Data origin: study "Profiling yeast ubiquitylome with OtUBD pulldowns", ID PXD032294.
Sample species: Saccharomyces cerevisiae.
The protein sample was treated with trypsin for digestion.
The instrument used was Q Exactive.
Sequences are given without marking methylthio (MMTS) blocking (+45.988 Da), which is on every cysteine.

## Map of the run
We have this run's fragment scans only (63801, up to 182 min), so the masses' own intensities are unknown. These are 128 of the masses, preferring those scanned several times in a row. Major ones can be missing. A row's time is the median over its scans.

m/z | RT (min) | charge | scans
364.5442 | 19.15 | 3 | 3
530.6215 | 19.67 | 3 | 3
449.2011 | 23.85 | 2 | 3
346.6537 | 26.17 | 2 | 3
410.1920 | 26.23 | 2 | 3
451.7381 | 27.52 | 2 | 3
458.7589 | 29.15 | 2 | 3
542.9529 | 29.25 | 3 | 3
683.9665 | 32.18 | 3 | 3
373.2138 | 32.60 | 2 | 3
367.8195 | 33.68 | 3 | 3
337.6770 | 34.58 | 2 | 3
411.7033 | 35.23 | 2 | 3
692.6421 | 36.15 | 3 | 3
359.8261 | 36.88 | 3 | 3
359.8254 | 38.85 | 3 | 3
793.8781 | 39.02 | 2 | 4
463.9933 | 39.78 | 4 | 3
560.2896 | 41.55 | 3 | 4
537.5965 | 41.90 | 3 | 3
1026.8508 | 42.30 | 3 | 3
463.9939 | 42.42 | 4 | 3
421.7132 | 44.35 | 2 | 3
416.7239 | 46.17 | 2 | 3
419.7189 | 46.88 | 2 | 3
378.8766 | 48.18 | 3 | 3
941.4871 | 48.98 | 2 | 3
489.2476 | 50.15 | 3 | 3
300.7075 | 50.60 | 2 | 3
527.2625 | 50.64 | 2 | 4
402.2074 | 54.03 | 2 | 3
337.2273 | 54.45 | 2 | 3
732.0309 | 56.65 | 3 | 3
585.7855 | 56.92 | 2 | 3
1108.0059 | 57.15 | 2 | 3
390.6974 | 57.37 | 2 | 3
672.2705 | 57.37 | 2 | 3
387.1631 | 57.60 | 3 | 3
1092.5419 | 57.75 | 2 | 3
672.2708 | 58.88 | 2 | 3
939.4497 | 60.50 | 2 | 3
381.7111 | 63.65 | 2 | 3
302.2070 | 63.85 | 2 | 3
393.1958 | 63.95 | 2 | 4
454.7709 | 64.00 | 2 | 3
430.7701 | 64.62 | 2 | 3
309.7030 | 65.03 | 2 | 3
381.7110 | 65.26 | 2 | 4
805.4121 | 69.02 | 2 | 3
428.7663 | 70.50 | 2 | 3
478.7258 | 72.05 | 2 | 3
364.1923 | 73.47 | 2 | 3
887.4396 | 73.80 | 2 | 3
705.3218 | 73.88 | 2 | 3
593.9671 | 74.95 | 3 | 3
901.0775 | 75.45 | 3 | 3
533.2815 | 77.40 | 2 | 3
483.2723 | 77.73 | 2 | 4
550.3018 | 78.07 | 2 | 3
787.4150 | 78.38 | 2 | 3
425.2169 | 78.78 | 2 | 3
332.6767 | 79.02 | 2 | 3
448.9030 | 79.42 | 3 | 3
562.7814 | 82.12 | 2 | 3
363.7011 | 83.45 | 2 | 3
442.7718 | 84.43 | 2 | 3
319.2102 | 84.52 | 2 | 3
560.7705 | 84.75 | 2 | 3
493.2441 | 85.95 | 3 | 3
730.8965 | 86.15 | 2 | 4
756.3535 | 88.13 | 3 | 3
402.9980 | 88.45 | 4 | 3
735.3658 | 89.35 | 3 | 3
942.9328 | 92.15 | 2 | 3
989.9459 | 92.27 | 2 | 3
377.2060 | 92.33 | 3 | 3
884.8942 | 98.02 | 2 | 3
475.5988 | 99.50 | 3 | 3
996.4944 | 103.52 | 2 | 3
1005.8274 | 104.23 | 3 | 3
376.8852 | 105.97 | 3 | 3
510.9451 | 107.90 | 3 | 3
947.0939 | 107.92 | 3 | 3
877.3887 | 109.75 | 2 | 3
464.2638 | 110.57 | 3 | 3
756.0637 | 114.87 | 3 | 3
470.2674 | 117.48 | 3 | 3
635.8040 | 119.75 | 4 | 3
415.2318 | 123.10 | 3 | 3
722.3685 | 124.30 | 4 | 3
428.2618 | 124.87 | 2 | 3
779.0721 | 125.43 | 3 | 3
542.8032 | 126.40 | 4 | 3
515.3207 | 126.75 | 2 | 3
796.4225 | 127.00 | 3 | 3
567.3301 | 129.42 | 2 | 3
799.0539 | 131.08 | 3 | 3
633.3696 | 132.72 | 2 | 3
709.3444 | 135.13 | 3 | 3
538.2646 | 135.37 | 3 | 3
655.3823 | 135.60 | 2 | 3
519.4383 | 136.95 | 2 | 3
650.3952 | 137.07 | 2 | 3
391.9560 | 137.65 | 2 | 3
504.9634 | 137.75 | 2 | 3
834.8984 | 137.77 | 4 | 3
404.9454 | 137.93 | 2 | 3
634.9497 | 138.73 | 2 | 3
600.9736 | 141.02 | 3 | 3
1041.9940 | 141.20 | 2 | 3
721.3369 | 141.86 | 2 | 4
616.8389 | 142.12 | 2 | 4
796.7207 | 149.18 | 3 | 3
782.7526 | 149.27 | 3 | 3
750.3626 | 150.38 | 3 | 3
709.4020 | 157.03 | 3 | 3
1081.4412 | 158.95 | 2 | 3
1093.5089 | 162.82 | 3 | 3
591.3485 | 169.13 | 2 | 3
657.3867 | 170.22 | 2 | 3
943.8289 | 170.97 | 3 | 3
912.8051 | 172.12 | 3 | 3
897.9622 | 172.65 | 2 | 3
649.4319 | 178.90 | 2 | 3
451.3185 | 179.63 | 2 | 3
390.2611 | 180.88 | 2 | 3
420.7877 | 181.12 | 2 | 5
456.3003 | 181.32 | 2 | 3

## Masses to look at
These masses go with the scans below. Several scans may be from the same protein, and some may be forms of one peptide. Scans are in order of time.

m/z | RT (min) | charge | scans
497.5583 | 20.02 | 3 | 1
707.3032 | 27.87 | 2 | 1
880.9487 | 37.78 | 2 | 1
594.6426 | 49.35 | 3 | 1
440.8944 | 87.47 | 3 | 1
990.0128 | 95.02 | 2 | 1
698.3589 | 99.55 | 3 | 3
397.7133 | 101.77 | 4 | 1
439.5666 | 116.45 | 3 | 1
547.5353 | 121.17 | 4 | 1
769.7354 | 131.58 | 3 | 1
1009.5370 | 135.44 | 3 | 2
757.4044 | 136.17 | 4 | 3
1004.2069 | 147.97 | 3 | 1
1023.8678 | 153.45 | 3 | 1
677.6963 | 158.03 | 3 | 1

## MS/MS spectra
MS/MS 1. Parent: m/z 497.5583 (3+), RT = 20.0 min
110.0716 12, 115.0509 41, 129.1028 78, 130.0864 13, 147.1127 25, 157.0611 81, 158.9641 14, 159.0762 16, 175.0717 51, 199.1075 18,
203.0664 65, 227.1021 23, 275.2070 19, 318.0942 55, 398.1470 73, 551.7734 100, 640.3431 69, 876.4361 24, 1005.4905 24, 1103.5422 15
Ion assignments: 147.1127: y1; 275.2070: y2; 876.4361: y7; 1005.4905: y8; 551.7734: y9²⁺; 203.0664: b2; 318.0942: b3; 129.1028: y1-H2O; 130.0864: y1-NH3; 175.0717: a2; 199.1075: internal PE-CO; 227.1021: internal PE
Top hit: SDDAPEEQNTEKK [99%]

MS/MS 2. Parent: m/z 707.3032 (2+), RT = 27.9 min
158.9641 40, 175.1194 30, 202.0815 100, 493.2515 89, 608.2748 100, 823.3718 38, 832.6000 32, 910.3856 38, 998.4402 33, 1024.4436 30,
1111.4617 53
Ion assignments: 175.1194: y1; 493.2515: y4; 608.2748: y5; 823.3718: y7; 910.3856: y8; 1024.4436: y9; 1111.4617: y10; 202.0815: b2
Top hit: SNTSNSNTN[Deamidated]GNFR [98%]

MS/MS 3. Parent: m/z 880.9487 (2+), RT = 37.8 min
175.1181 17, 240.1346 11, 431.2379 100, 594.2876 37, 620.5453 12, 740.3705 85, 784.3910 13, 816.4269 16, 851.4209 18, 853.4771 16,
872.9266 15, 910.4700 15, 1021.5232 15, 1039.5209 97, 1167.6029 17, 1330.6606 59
Ion assignments: 175.1181: y1; 431.2379: y3; 740.3705: y6; 910.4700: y8; 1039.5209: y9; 1167.6029: y10; 594.2876: b5; 851.4209: b7; 1021.5232: b9; 1330.6606: b12
Top hit: SKIQDKEGIPPDQQR with a sodium ion in place of a proton (+21.982 Da) (unlocalised) [40%]; anything else [60%]

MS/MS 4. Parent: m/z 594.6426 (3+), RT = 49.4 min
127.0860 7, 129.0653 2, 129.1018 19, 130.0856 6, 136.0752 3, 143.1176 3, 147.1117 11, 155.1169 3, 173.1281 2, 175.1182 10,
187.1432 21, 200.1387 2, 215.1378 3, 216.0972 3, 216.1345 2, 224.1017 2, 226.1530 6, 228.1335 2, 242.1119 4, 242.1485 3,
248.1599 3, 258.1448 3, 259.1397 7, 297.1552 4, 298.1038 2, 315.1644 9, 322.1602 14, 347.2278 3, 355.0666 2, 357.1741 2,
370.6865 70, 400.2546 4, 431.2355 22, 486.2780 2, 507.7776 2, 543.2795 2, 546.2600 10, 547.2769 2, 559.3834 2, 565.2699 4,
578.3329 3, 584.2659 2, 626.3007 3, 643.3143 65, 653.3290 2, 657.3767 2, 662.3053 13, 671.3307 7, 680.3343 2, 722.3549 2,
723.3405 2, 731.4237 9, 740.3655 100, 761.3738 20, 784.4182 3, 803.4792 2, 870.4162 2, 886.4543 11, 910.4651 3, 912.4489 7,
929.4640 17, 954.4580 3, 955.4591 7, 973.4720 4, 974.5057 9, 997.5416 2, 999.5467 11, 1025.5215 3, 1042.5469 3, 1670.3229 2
Ion assignments: 175.1182: y1; 431.2355: y3; 546.2600: y4; 643.3143: y5; 322.1602: y5²⁺; 740.3655: y6; 370.6865: y6²⁺; 910.4651: y8; 259.1397: b2; 929.4640: b8; 1042.5469: b9; 722.3549: y6-H2O; 723.3405: y6-NH3; 242.1119: b2-NH3; 1025.5215: b9-NH3; 242.1485: internal IQ; 258.1448: internal KE; 297.1552: internal KEG-H2O; 315.1644: internal KEG; 357.1741: internal IQD
Top hit: SK[Carbamyl]IQDKEGIPPDQQR [50%]; [Carbamyl]-SKIQDKEGIPPDQQR [35%]; anything else [15%]

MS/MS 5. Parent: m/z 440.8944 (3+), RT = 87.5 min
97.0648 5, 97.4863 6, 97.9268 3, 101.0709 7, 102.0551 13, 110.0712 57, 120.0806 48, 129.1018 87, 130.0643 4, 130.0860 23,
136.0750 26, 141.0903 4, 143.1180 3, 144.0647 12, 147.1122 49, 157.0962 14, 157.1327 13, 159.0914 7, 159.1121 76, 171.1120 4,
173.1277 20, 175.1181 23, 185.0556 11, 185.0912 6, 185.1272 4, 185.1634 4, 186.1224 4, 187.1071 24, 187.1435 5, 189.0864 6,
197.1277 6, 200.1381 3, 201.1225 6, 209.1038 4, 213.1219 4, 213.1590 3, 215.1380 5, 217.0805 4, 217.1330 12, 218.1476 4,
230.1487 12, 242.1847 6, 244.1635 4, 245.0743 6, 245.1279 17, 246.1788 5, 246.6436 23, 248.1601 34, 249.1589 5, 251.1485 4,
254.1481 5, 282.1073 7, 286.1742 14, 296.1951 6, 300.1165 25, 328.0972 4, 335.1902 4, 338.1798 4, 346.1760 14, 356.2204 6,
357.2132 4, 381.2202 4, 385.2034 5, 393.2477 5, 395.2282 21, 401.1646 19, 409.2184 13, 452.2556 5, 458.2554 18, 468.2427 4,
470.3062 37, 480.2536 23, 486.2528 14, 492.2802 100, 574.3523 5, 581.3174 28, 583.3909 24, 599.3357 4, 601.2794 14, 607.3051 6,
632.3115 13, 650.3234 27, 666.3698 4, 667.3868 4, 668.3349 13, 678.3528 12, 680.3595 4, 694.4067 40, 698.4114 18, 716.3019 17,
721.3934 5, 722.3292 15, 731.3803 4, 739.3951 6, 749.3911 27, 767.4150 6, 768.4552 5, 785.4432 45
Ion assignments: 147.1122: y1; 248.1601: y2; 395.2282: y3; 492.2802: y4; 246.6436: y4²⁺; 607.3051: y5; 722.3292: y6; 242.1847: b2; 357.2132: b3; 486.2528: b4; 599.3357: b5; 129.1018: y1-H2O; 130.0860: y1-NH3; 230.1487: y2-H2O; 468.2427: b4-H2O; 458.2554: a4; 346.1760: internal PFT; 102.0551: imm(E); 120.0806: imm(F)
Top hit: IKDEIDDPFTK [99%]

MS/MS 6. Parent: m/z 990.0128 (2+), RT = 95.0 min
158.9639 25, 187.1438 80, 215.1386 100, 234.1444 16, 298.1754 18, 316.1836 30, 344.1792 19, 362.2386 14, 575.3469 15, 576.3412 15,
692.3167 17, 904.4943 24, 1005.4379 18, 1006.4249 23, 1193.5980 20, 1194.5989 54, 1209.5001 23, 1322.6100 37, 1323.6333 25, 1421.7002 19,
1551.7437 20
Ion assignments: 234.1444: y2; 362.2386: y3; 575.3469: y5; 904.4943: y8; 1193.5980: y11; 1322.6100: y12; 1421.7002: y13; 215.1386: b2; 316.1836: b3; 298.1754: b3-H2O; 187.1438: a2; 344.1792: internal TLE
Top hit: TITLEVESSDTIDNVKSK [90%]

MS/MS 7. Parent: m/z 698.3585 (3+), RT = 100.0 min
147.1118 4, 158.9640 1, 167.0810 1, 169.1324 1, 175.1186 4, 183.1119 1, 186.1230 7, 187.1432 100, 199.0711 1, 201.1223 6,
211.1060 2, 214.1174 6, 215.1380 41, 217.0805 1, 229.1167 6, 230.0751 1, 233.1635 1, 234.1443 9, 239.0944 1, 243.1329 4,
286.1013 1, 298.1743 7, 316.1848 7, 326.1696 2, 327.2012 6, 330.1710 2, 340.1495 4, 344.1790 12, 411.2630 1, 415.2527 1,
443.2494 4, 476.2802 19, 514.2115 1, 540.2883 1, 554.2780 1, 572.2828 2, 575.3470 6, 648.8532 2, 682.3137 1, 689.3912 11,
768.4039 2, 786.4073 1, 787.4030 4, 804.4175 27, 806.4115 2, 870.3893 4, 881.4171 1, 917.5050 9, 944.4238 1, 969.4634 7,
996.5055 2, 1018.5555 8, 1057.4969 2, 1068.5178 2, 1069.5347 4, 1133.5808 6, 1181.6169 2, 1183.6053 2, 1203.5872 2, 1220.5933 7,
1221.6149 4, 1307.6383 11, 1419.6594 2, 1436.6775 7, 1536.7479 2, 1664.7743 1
Relative to scan 6, the neutral mass is about 114.04 Da heavier. Shared peaks include scan 6's b2, b3 and y2. Shifted by that mass: that scan's y3 to 476.2802, y5 to 689.3912, y8 to 1018.5555, y11 to 1307.6383, y12 to 1436.6775.
Ion assignments: 147.1118: y1; 234.1443: y2; 476.2802: y3; 575.3470: y4; 689.3912: y5; 804.4175: y6; 917.5050: y7; 1018.5555: y8; 1133.5808: y9; 1220.5933: y10; 1307.6383: y11; 1436.6775: y12; 1664.7743: y14; 996.5055: y17²⁺; 215.1380: b2; 316.1848: b3; 786.4073: y6-H2O; 1203.5872: y10-NH3; 1419.6594: y12-NH3; 298.1743: b3-H2O; 411.2630: b4-H2O; 768.4039: b7-H2O; 1057.4969: b10-H2O; 187.1432: a2; 186.1230: internal NV-CO; 199.0711: internal ES-H2O; 201.1223: internal EV-CO; 211.1060: internal EV-H2O; 214.1174: internal NV; 217.0805: internal ES; 229.1167: internal EV; 230.0751: internal DN; 243.1329: internal LE; 326.1696: internal TLE-H2O; 344.1790: internal TLE; 443.2494: internal TLEV
Top hit: TITLEVESSDTIDNVK[GG]SK [90%]

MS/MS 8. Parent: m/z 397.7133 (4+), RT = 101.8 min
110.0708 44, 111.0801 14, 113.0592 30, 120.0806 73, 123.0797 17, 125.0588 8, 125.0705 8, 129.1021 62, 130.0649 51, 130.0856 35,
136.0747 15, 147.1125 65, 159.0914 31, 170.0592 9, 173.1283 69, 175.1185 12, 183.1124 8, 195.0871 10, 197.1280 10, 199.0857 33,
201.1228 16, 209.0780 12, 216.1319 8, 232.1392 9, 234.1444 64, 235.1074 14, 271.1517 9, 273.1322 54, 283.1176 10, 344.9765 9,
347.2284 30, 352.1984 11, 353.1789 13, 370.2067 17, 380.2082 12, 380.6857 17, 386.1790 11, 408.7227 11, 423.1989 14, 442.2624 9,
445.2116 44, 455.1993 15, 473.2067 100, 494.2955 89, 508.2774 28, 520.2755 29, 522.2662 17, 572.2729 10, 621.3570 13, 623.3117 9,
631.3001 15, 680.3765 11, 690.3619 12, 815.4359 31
Ion assignments: 147.1125: y1; 197.1280: y3²⁺; 508.2774: y4; 621.3570: y5; 815.4359: y7; 271.1517: b2; 386.1790: b3; 473.2067: b4; 572.2729: b5; 129.1021: y1-H2O; 130.0856: y1-NH3; 455.1993: b4-H2O; 445.2116: a4; 423.1989: internal GHLD; 110.0708: imm(H); 120.0806: imm(F)
Top hit: NRDSVSLGHLDVFK as its M+1 isotope [99%]

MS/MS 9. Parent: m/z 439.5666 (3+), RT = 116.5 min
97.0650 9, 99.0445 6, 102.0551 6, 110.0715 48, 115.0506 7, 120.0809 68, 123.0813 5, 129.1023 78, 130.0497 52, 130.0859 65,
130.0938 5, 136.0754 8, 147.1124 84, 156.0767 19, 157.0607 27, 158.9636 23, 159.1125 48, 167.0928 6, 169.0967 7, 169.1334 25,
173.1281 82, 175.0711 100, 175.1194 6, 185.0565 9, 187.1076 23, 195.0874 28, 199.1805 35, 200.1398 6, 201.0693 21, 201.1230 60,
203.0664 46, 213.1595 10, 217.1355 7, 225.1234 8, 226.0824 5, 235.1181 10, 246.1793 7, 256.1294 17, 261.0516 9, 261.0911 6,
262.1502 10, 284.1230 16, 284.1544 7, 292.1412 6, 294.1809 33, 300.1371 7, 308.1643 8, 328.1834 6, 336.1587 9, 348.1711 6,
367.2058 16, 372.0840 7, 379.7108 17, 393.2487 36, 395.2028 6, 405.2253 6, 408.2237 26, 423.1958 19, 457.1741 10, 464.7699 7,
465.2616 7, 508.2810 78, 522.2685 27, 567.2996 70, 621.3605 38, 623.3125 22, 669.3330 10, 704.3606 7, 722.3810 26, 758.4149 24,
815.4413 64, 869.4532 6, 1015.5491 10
Ion assignments: 147.1124: y1; 294.1809: y2; 393.2487: y3; 508.2810: y4; 621.3605: y5; 758.4149: y6; 379.7108: y6²⁺; 815.4413: y7; 408.2237: y7²⁺; 464.7699: y8²⁺; 1015.5491: y9; 203.0664: b2; 129.1023: y1-H2O; 130.0859: y1-NH3; 185.0565: b2-H2O; 284.1230: b3-H2O; 175.0711: a2; 159.1125: internal SV-CO; 167.0928: internal GH-CO; 169.0967: internal SV-H2O; 173.1281: internal SL-CO; 187.1076: internal SV; 195.0874: internal GH; 201.1230: internal SL; 328.1834: internal LDV; 395.2028: internal SLGH; 423.1958: internal GHLD; 110.0715: imm(H); 120.0809: imm(F)
Top hit: DSVSLGHLDVFK [99%]

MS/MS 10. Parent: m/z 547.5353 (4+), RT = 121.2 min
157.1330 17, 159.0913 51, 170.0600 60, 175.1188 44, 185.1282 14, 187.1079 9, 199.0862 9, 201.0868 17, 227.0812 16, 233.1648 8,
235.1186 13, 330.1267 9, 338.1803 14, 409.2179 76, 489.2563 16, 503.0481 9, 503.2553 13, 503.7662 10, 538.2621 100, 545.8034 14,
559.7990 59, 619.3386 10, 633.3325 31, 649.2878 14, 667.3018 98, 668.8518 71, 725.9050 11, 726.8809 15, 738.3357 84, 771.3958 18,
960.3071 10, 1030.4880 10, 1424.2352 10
Ion assignments: 175.1188: y1; 338.1803: y2; 409.2179: y3; 538.2621: y4; 667.3018: y5; 738.3357: y6; 771.3958: b6; 503.2553: b8²⁺; 559.7990: b9²⁺; 633.3325: b10²⁺; 668.8518: b11²⁺; 649.2878: y5-H2O; 157.1330: internal AI-CO; 185.1282: internal AI; 201.0868: internal AE; 235.1186: internal PH; 330.1267: internal AEE
Top hit: RKDELEPHLFAIAEEAYR [99%]

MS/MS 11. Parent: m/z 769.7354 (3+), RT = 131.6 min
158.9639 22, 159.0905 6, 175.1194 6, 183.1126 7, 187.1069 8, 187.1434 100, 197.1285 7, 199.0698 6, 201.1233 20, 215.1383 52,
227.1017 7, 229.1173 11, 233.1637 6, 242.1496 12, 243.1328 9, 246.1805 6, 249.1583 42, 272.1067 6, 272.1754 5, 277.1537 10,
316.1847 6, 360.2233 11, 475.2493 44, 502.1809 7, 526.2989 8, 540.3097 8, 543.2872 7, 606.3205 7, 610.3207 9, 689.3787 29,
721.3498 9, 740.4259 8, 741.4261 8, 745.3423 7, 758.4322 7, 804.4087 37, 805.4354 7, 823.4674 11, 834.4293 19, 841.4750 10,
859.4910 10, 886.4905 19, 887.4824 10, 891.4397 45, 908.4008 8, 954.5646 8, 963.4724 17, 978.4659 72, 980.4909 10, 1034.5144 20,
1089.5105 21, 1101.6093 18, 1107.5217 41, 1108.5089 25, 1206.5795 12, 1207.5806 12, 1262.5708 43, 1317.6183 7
Ion assignments: 246.1805: y2; 360.2233: y3; 475.2493: y4; 689.3787: y6; 804.4087: y7; 891.4397: y8; 978.4659: y9; 1107.5217: y10; 1206.5795: y11; 215.1383: b2; 316.1847: b3; 758.4322: b7; 859.4910: b8; 1101.6093: b10; 1089.5105: y10-H2O; 1317.6183: y12-H2O; 197.1285: b2-H2O; 526.2989: b5-H2O; 740.4259: b7-H2O; 841.4750: b8-H2O; 954.5646: b9-H2O; 187.1434: a2; 201.1233: internal EV-CO; 229.1173: internal EV; 243.1328: internal LE; 1207.5806: y11 13C
Top hit: TLTGK[Carbamyl]TITLEVESSDTIDNVK [90%]

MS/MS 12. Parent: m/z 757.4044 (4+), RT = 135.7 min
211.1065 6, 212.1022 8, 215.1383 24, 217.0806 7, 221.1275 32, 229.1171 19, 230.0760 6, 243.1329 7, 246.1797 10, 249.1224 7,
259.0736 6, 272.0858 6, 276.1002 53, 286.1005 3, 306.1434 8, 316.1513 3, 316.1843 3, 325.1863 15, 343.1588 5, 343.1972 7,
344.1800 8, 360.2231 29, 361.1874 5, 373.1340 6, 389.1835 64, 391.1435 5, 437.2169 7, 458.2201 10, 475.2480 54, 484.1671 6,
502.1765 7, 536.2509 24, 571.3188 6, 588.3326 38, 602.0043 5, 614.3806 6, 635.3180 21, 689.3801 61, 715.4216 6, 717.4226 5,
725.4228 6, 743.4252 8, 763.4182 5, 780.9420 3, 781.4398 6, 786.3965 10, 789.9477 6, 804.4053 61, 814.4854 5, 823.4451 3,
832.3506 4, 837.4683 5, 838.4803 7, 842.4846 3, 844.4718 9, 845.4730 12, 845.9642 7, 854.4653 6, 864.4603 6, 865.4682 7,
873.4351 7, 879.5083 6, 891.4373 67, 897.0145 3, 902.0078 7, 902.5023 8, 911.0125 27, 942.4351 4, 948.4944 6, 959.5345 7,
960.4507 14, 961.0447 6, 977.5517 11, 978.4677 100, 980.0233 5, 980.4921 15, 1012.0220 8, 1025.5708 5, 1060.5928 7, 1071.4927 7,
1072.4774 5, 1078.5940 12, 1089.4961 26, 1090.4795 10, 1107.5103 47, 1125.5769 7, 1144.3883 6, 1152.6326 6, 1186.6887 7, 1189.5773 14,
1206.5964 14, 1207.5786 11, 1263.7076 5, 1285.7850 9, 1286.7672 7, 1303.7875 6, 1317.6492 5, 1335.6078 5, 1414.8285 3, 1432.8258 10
Relative to scan 11, this peptide measures about 719.40 Da heavier. Shared peaks include that scan's y2, y3, y4, y6, y7, y8, y9 and y10.
Ion assignments: 246.1797: y2; 360.2231: y3; 475.2480: y4; 588.3326: y5; 689.3801: y6; 804.4053: y7; 891.4373: y8; 978.4677: y9; 1107.5103: y10; 1335.6078: y12; 276.1002: b2; 389.1835: b3; 536.2509: b4; 635.3180: b5; 763.4182: b6; 864.4603: b7; 977.5517: b8; 1078.5940: b9; 1263.7076: b11; 789.9477: b14²⁺; 911.0125: b16²⁺; 343.1972: y3-NH3; 458.2201: y4-NH3; 786.3965: y7-H2O; 873.4351: y8-H2O; 437.2169: y8-H2O²⁺; 960.4507: y9-H2O; 1089.4961: y10-H2O; 1090.4795: y10-NH3; 212.1022: b2-CH4SO; 259.0736: b2-NH3; 325.1863: b3-CH4SO; 571.3188: b5-CH4SO; 959.5345: b8-H2O; 780.9420: b14-H2O²⁺; 781.4398: b14-NH3²⁺; 902.0078: b16-H2O²⁺; 902.5023: b16-NH3²⁺; 361.1874: a3; 211.1065: internal EV-H2O; 215.1383: internal TL; 217.0806: internal ES; 229.1171: internal EV; 230.0760: internal DN; 243.1329: internal LE; 316.1513: internal VES; 316.1843: internal TLT; 343.1588: internal IDN; 344.1800: internal TLE; 391.1435: internal SSDT
Top hit: M[Oxidation]QIFVKTLTGKTITLEVESSDTIDNVK [99%]

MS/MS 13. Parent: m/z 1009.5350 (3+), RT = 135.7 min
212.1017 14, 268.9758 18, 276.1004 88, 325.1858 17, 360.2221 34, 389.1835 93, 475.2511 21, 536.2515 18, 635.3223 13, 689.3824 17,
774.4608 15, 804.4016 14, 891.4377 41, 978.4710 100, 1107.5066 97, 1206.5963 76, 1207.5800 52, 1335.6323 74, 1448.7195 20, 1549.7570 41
Same neutral mass as scan 12, in a different charge state and at about the same time. Recurring here: scan 12's y3, y4, y6, y7, y8, y9, y10 and y12.
Ion assignments: 360.2221: y3; 475.2511: y4; 689.3824: y6; 804.4016: y7; 891.4377: y8; 978.4710: y9; 1107.5066: y10; 1206.5963: y11; 1335.6323: y12; 1448.7195: y13; 1549.7570: y14; 276.1004: b2; 389.1835: b3; 536.2515: b4; 635.3223: b5; 212.1017: b2-CH4SO; 325.1858: b3-CH4SO
Top hit: M[Oxidation]QIFVKTLTGKTITLEVESSDTIDNVK [99%]

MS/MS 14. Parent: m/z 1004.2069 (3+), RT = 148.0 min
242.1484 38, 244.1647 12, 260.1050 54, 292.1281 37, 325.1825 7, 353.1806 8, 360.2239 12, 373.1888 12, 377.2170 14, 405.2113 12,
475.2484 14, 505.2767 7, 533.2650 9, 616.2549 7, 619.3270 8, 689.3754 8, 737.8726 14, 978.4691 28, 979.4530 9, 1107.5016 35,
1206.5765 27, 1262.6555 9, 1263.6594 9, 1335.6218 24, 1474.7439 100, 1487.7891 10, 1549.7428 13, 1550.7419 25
Compared with scan 13, this peptide measures about 15.98 Da lighter. The peaks in common include that scan's y3, y4, y6, y9, y10, y11, y12 and y14. Shifted by that mass: scan 13's b3 to 373.1888, b5 to 619.3270.
Ion assignments: 360.2239: y3; 475.2484: y4; 689.3754: y6; 978.4691: y9; 1107.5016: y10; 1206.5765: y11; 1335.6218: y12; 1549.7428: y14; 260.1050: b2; 373.1888: b3; 619.3270: b5; 242.1484: internal QI
Top hit: MQIFVKTLTGKTITLEVESSDTIDNVK [90%]

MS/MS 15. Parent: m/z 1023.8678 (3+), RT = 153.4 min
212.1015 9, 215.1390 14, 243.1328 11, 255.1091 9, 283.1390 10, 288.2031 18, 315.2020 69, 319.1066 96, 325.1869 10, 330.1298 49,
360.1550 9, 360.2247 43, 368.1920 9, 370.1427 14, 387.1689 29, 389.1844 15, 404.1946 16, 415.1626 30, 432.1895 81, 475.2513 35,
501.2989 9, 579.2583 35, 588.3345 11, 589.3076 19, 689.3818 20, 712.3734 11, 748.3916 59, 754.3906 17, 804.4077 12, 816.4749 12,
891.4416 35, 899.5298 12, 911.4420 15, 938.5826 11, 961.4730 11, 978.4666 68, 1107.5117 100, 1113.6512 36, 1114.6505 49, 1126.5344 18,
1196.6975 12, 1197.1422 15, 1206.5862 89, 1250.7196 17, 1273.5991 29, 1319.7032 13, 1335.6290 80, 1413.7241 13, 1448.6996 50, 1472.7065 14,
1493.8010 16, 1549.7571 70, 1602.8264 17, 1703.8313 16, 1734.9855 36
Compared with scan 12, this peptide measures about 42.99 Da heavier. Shared peaks include that scan's y4, y5, y6, y7, y8, y9, y10 and y12. Shifted by that mass: that scan's b4 to 579.2583.
Ion assignments: 360.2247: y3; 475.2513: y4; 588.3345: y5; 689.3818: y6; 804.4077: y7; 891.4416: y8; 978.4666: y9; 1107.5117: y10; 1206.5862: y11; 1335.6290: y12; 1448.6996: y13; 1549.7571: y14; 1319.7032: y24²⁺; 319.1066: b2; 432.1895: b3; 579.2583: b4; 1734.9855: b15; 255.1091: b2-CH4SO; 368.1920: b3-CH4SO; 415.1626: b3-NH3; 404.1946: a3; 215.1390: internal TL; 243.1328: internal LE
Top hit: [Carbamyl]-M[Oxidation]QIFVKTLTGKTITLEVESSDTIDNVK [85%]; anything else [15%]

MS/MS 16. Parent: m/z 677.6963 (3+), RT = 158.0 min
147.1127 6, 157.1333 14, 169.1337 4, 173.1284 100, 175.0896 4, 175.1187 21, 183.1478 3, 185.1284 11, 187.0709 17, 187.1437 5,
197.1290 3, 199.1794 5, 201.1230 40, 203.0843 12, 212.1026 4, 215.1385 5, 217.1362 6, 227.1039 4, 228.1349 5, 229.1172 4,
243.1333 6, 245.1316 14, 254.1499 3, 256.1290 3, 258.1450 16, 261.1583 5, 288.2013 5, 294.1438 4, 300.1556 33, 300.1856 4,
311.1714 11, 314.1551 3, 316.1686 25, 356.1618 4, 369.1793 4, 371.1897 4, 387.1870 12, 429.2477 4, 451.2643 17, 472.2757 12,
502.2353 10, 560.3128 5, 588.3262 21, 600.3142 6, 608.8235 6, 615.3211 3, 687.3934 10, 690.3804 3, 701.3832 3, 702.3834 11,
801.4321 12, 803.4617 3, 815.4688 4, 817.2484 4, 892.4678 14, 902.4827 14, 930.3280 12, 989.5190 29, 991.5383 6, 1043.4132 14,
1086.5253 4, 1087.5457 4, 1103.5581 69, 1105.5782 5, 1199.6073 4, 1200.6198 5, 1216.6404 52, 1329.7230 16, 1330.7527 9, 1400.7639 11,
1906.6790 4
Ion assignments: 175.1187: y1; 288.2013: y2; 451.2643: y3; 588.3262: y4; 687.3934: y5; 801.4321: y6; 902.4827: y7; 989.5190: y8; 1103.5581: y9; 1216.6404: y10; 608.8235: y10²⁺; 1329.7230: y11; 1400.7639: y12; 201.1230: b2; 258.1450: b3; 387.1870: b4; 1086.5253: y9-NH3; 1199.6073: y10-NH3; 600.3142: y10-NH3²⁺; 369.1793: b4-H2O; 173.1284: a2; 157.1333: internal AI-CO; 175.0896: internal MA-CO; 185.1284: internal AI; 187.0709: internal GE; 203.0843: internal MA; 215.1385: internal EL-CO; 217.1362: internal LM-CO; 228.1349: internal IN; 243.1333: internal EL; 245.1316: internal LM; 300.1556: internal LGE; 316.1686: internal LMA; 1200.6198: y10-NH3 13C
Top hit: SLGELMAIINSTNVHYIR [99%]

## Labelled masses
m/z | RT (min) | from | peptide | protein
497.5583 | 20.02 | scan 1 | SDDAPEEQNTEKK | MYO4
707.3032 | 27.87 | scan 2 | SNTSNSNTN[Deamidated]GNFR | YLL032C
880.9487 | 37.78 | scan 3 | SKIQDKEGIPPDQQR + a sodium ion in place of a proton (+21.982 Da) (site open) (only a guess) | RPL40A (or a close relative), if the peptide is right
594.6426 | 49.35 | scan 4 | SK[Carbamyl]IQDKEGIPPDQQR (site uncertain) | RPL40A (or a close relative)
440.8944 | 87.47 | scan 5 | IKDEIDDPFTK | SWI1
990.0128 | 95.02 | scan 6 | TITLEVESSDTIDNVKSK | RPL40A (or a close relative)
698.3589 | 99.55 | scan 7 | TITLEVESSDTIDNVK[GG]SK | RPL40A (or a close relative)
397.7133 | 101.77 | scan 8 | NRDSVSLGHLDVFK as its M+1 isotope | MYO4
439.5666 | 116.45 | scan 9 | DSVSLGHLDVFK | MYO4
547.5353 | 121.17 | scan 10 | RKDELEPHLFAIAEEAYR | MYO4
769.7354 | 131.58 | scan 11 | TLTGK[Carbamyl]TITLEVESSDTIDNVK | RPL40A (or a close relative)
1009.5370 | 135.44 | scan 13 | M[Oxidation]QIFVKTLTGKTITLEVESSDTIDNVK | RPL40A (or a close relative)
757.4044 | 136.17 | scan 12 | M[Oxidation]QIFVKTLTGKTITLEVESSDTIDNVK | RPL40A (or a close relative)
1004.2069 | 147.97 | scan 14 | MQIFVKTLTGKTITLEVESSDTIDNVK | RPL40A (or a close relative)
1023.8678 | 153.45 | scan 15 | [Carbamyl]-M[Oxidation]QIFVKTLTGKTITLEVESSDTIDNVK | RPL40A (or a close relative)
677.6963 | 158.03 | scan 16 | SLGELMAIINSTNVHYIR | MYO4

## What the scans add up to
- Scans 1, 8, 9, 10 and 16: 5 peptides of Myosin-4 (MYO4, P32492). These scans cover residues 133-150, 582-595, 613-625 and 646-663 of its 1471 residues.
- Scans 4, 6, 7, 11, 12, 13, 14 and 15: 4 peptides of Ubiquitin-ribosomal protein eL40A fusion protein (RPL40A, P0CH08). These scans cover residues 1-42 of its 128 residues. Each could also come from a close relative. Scan 3 may belong here too.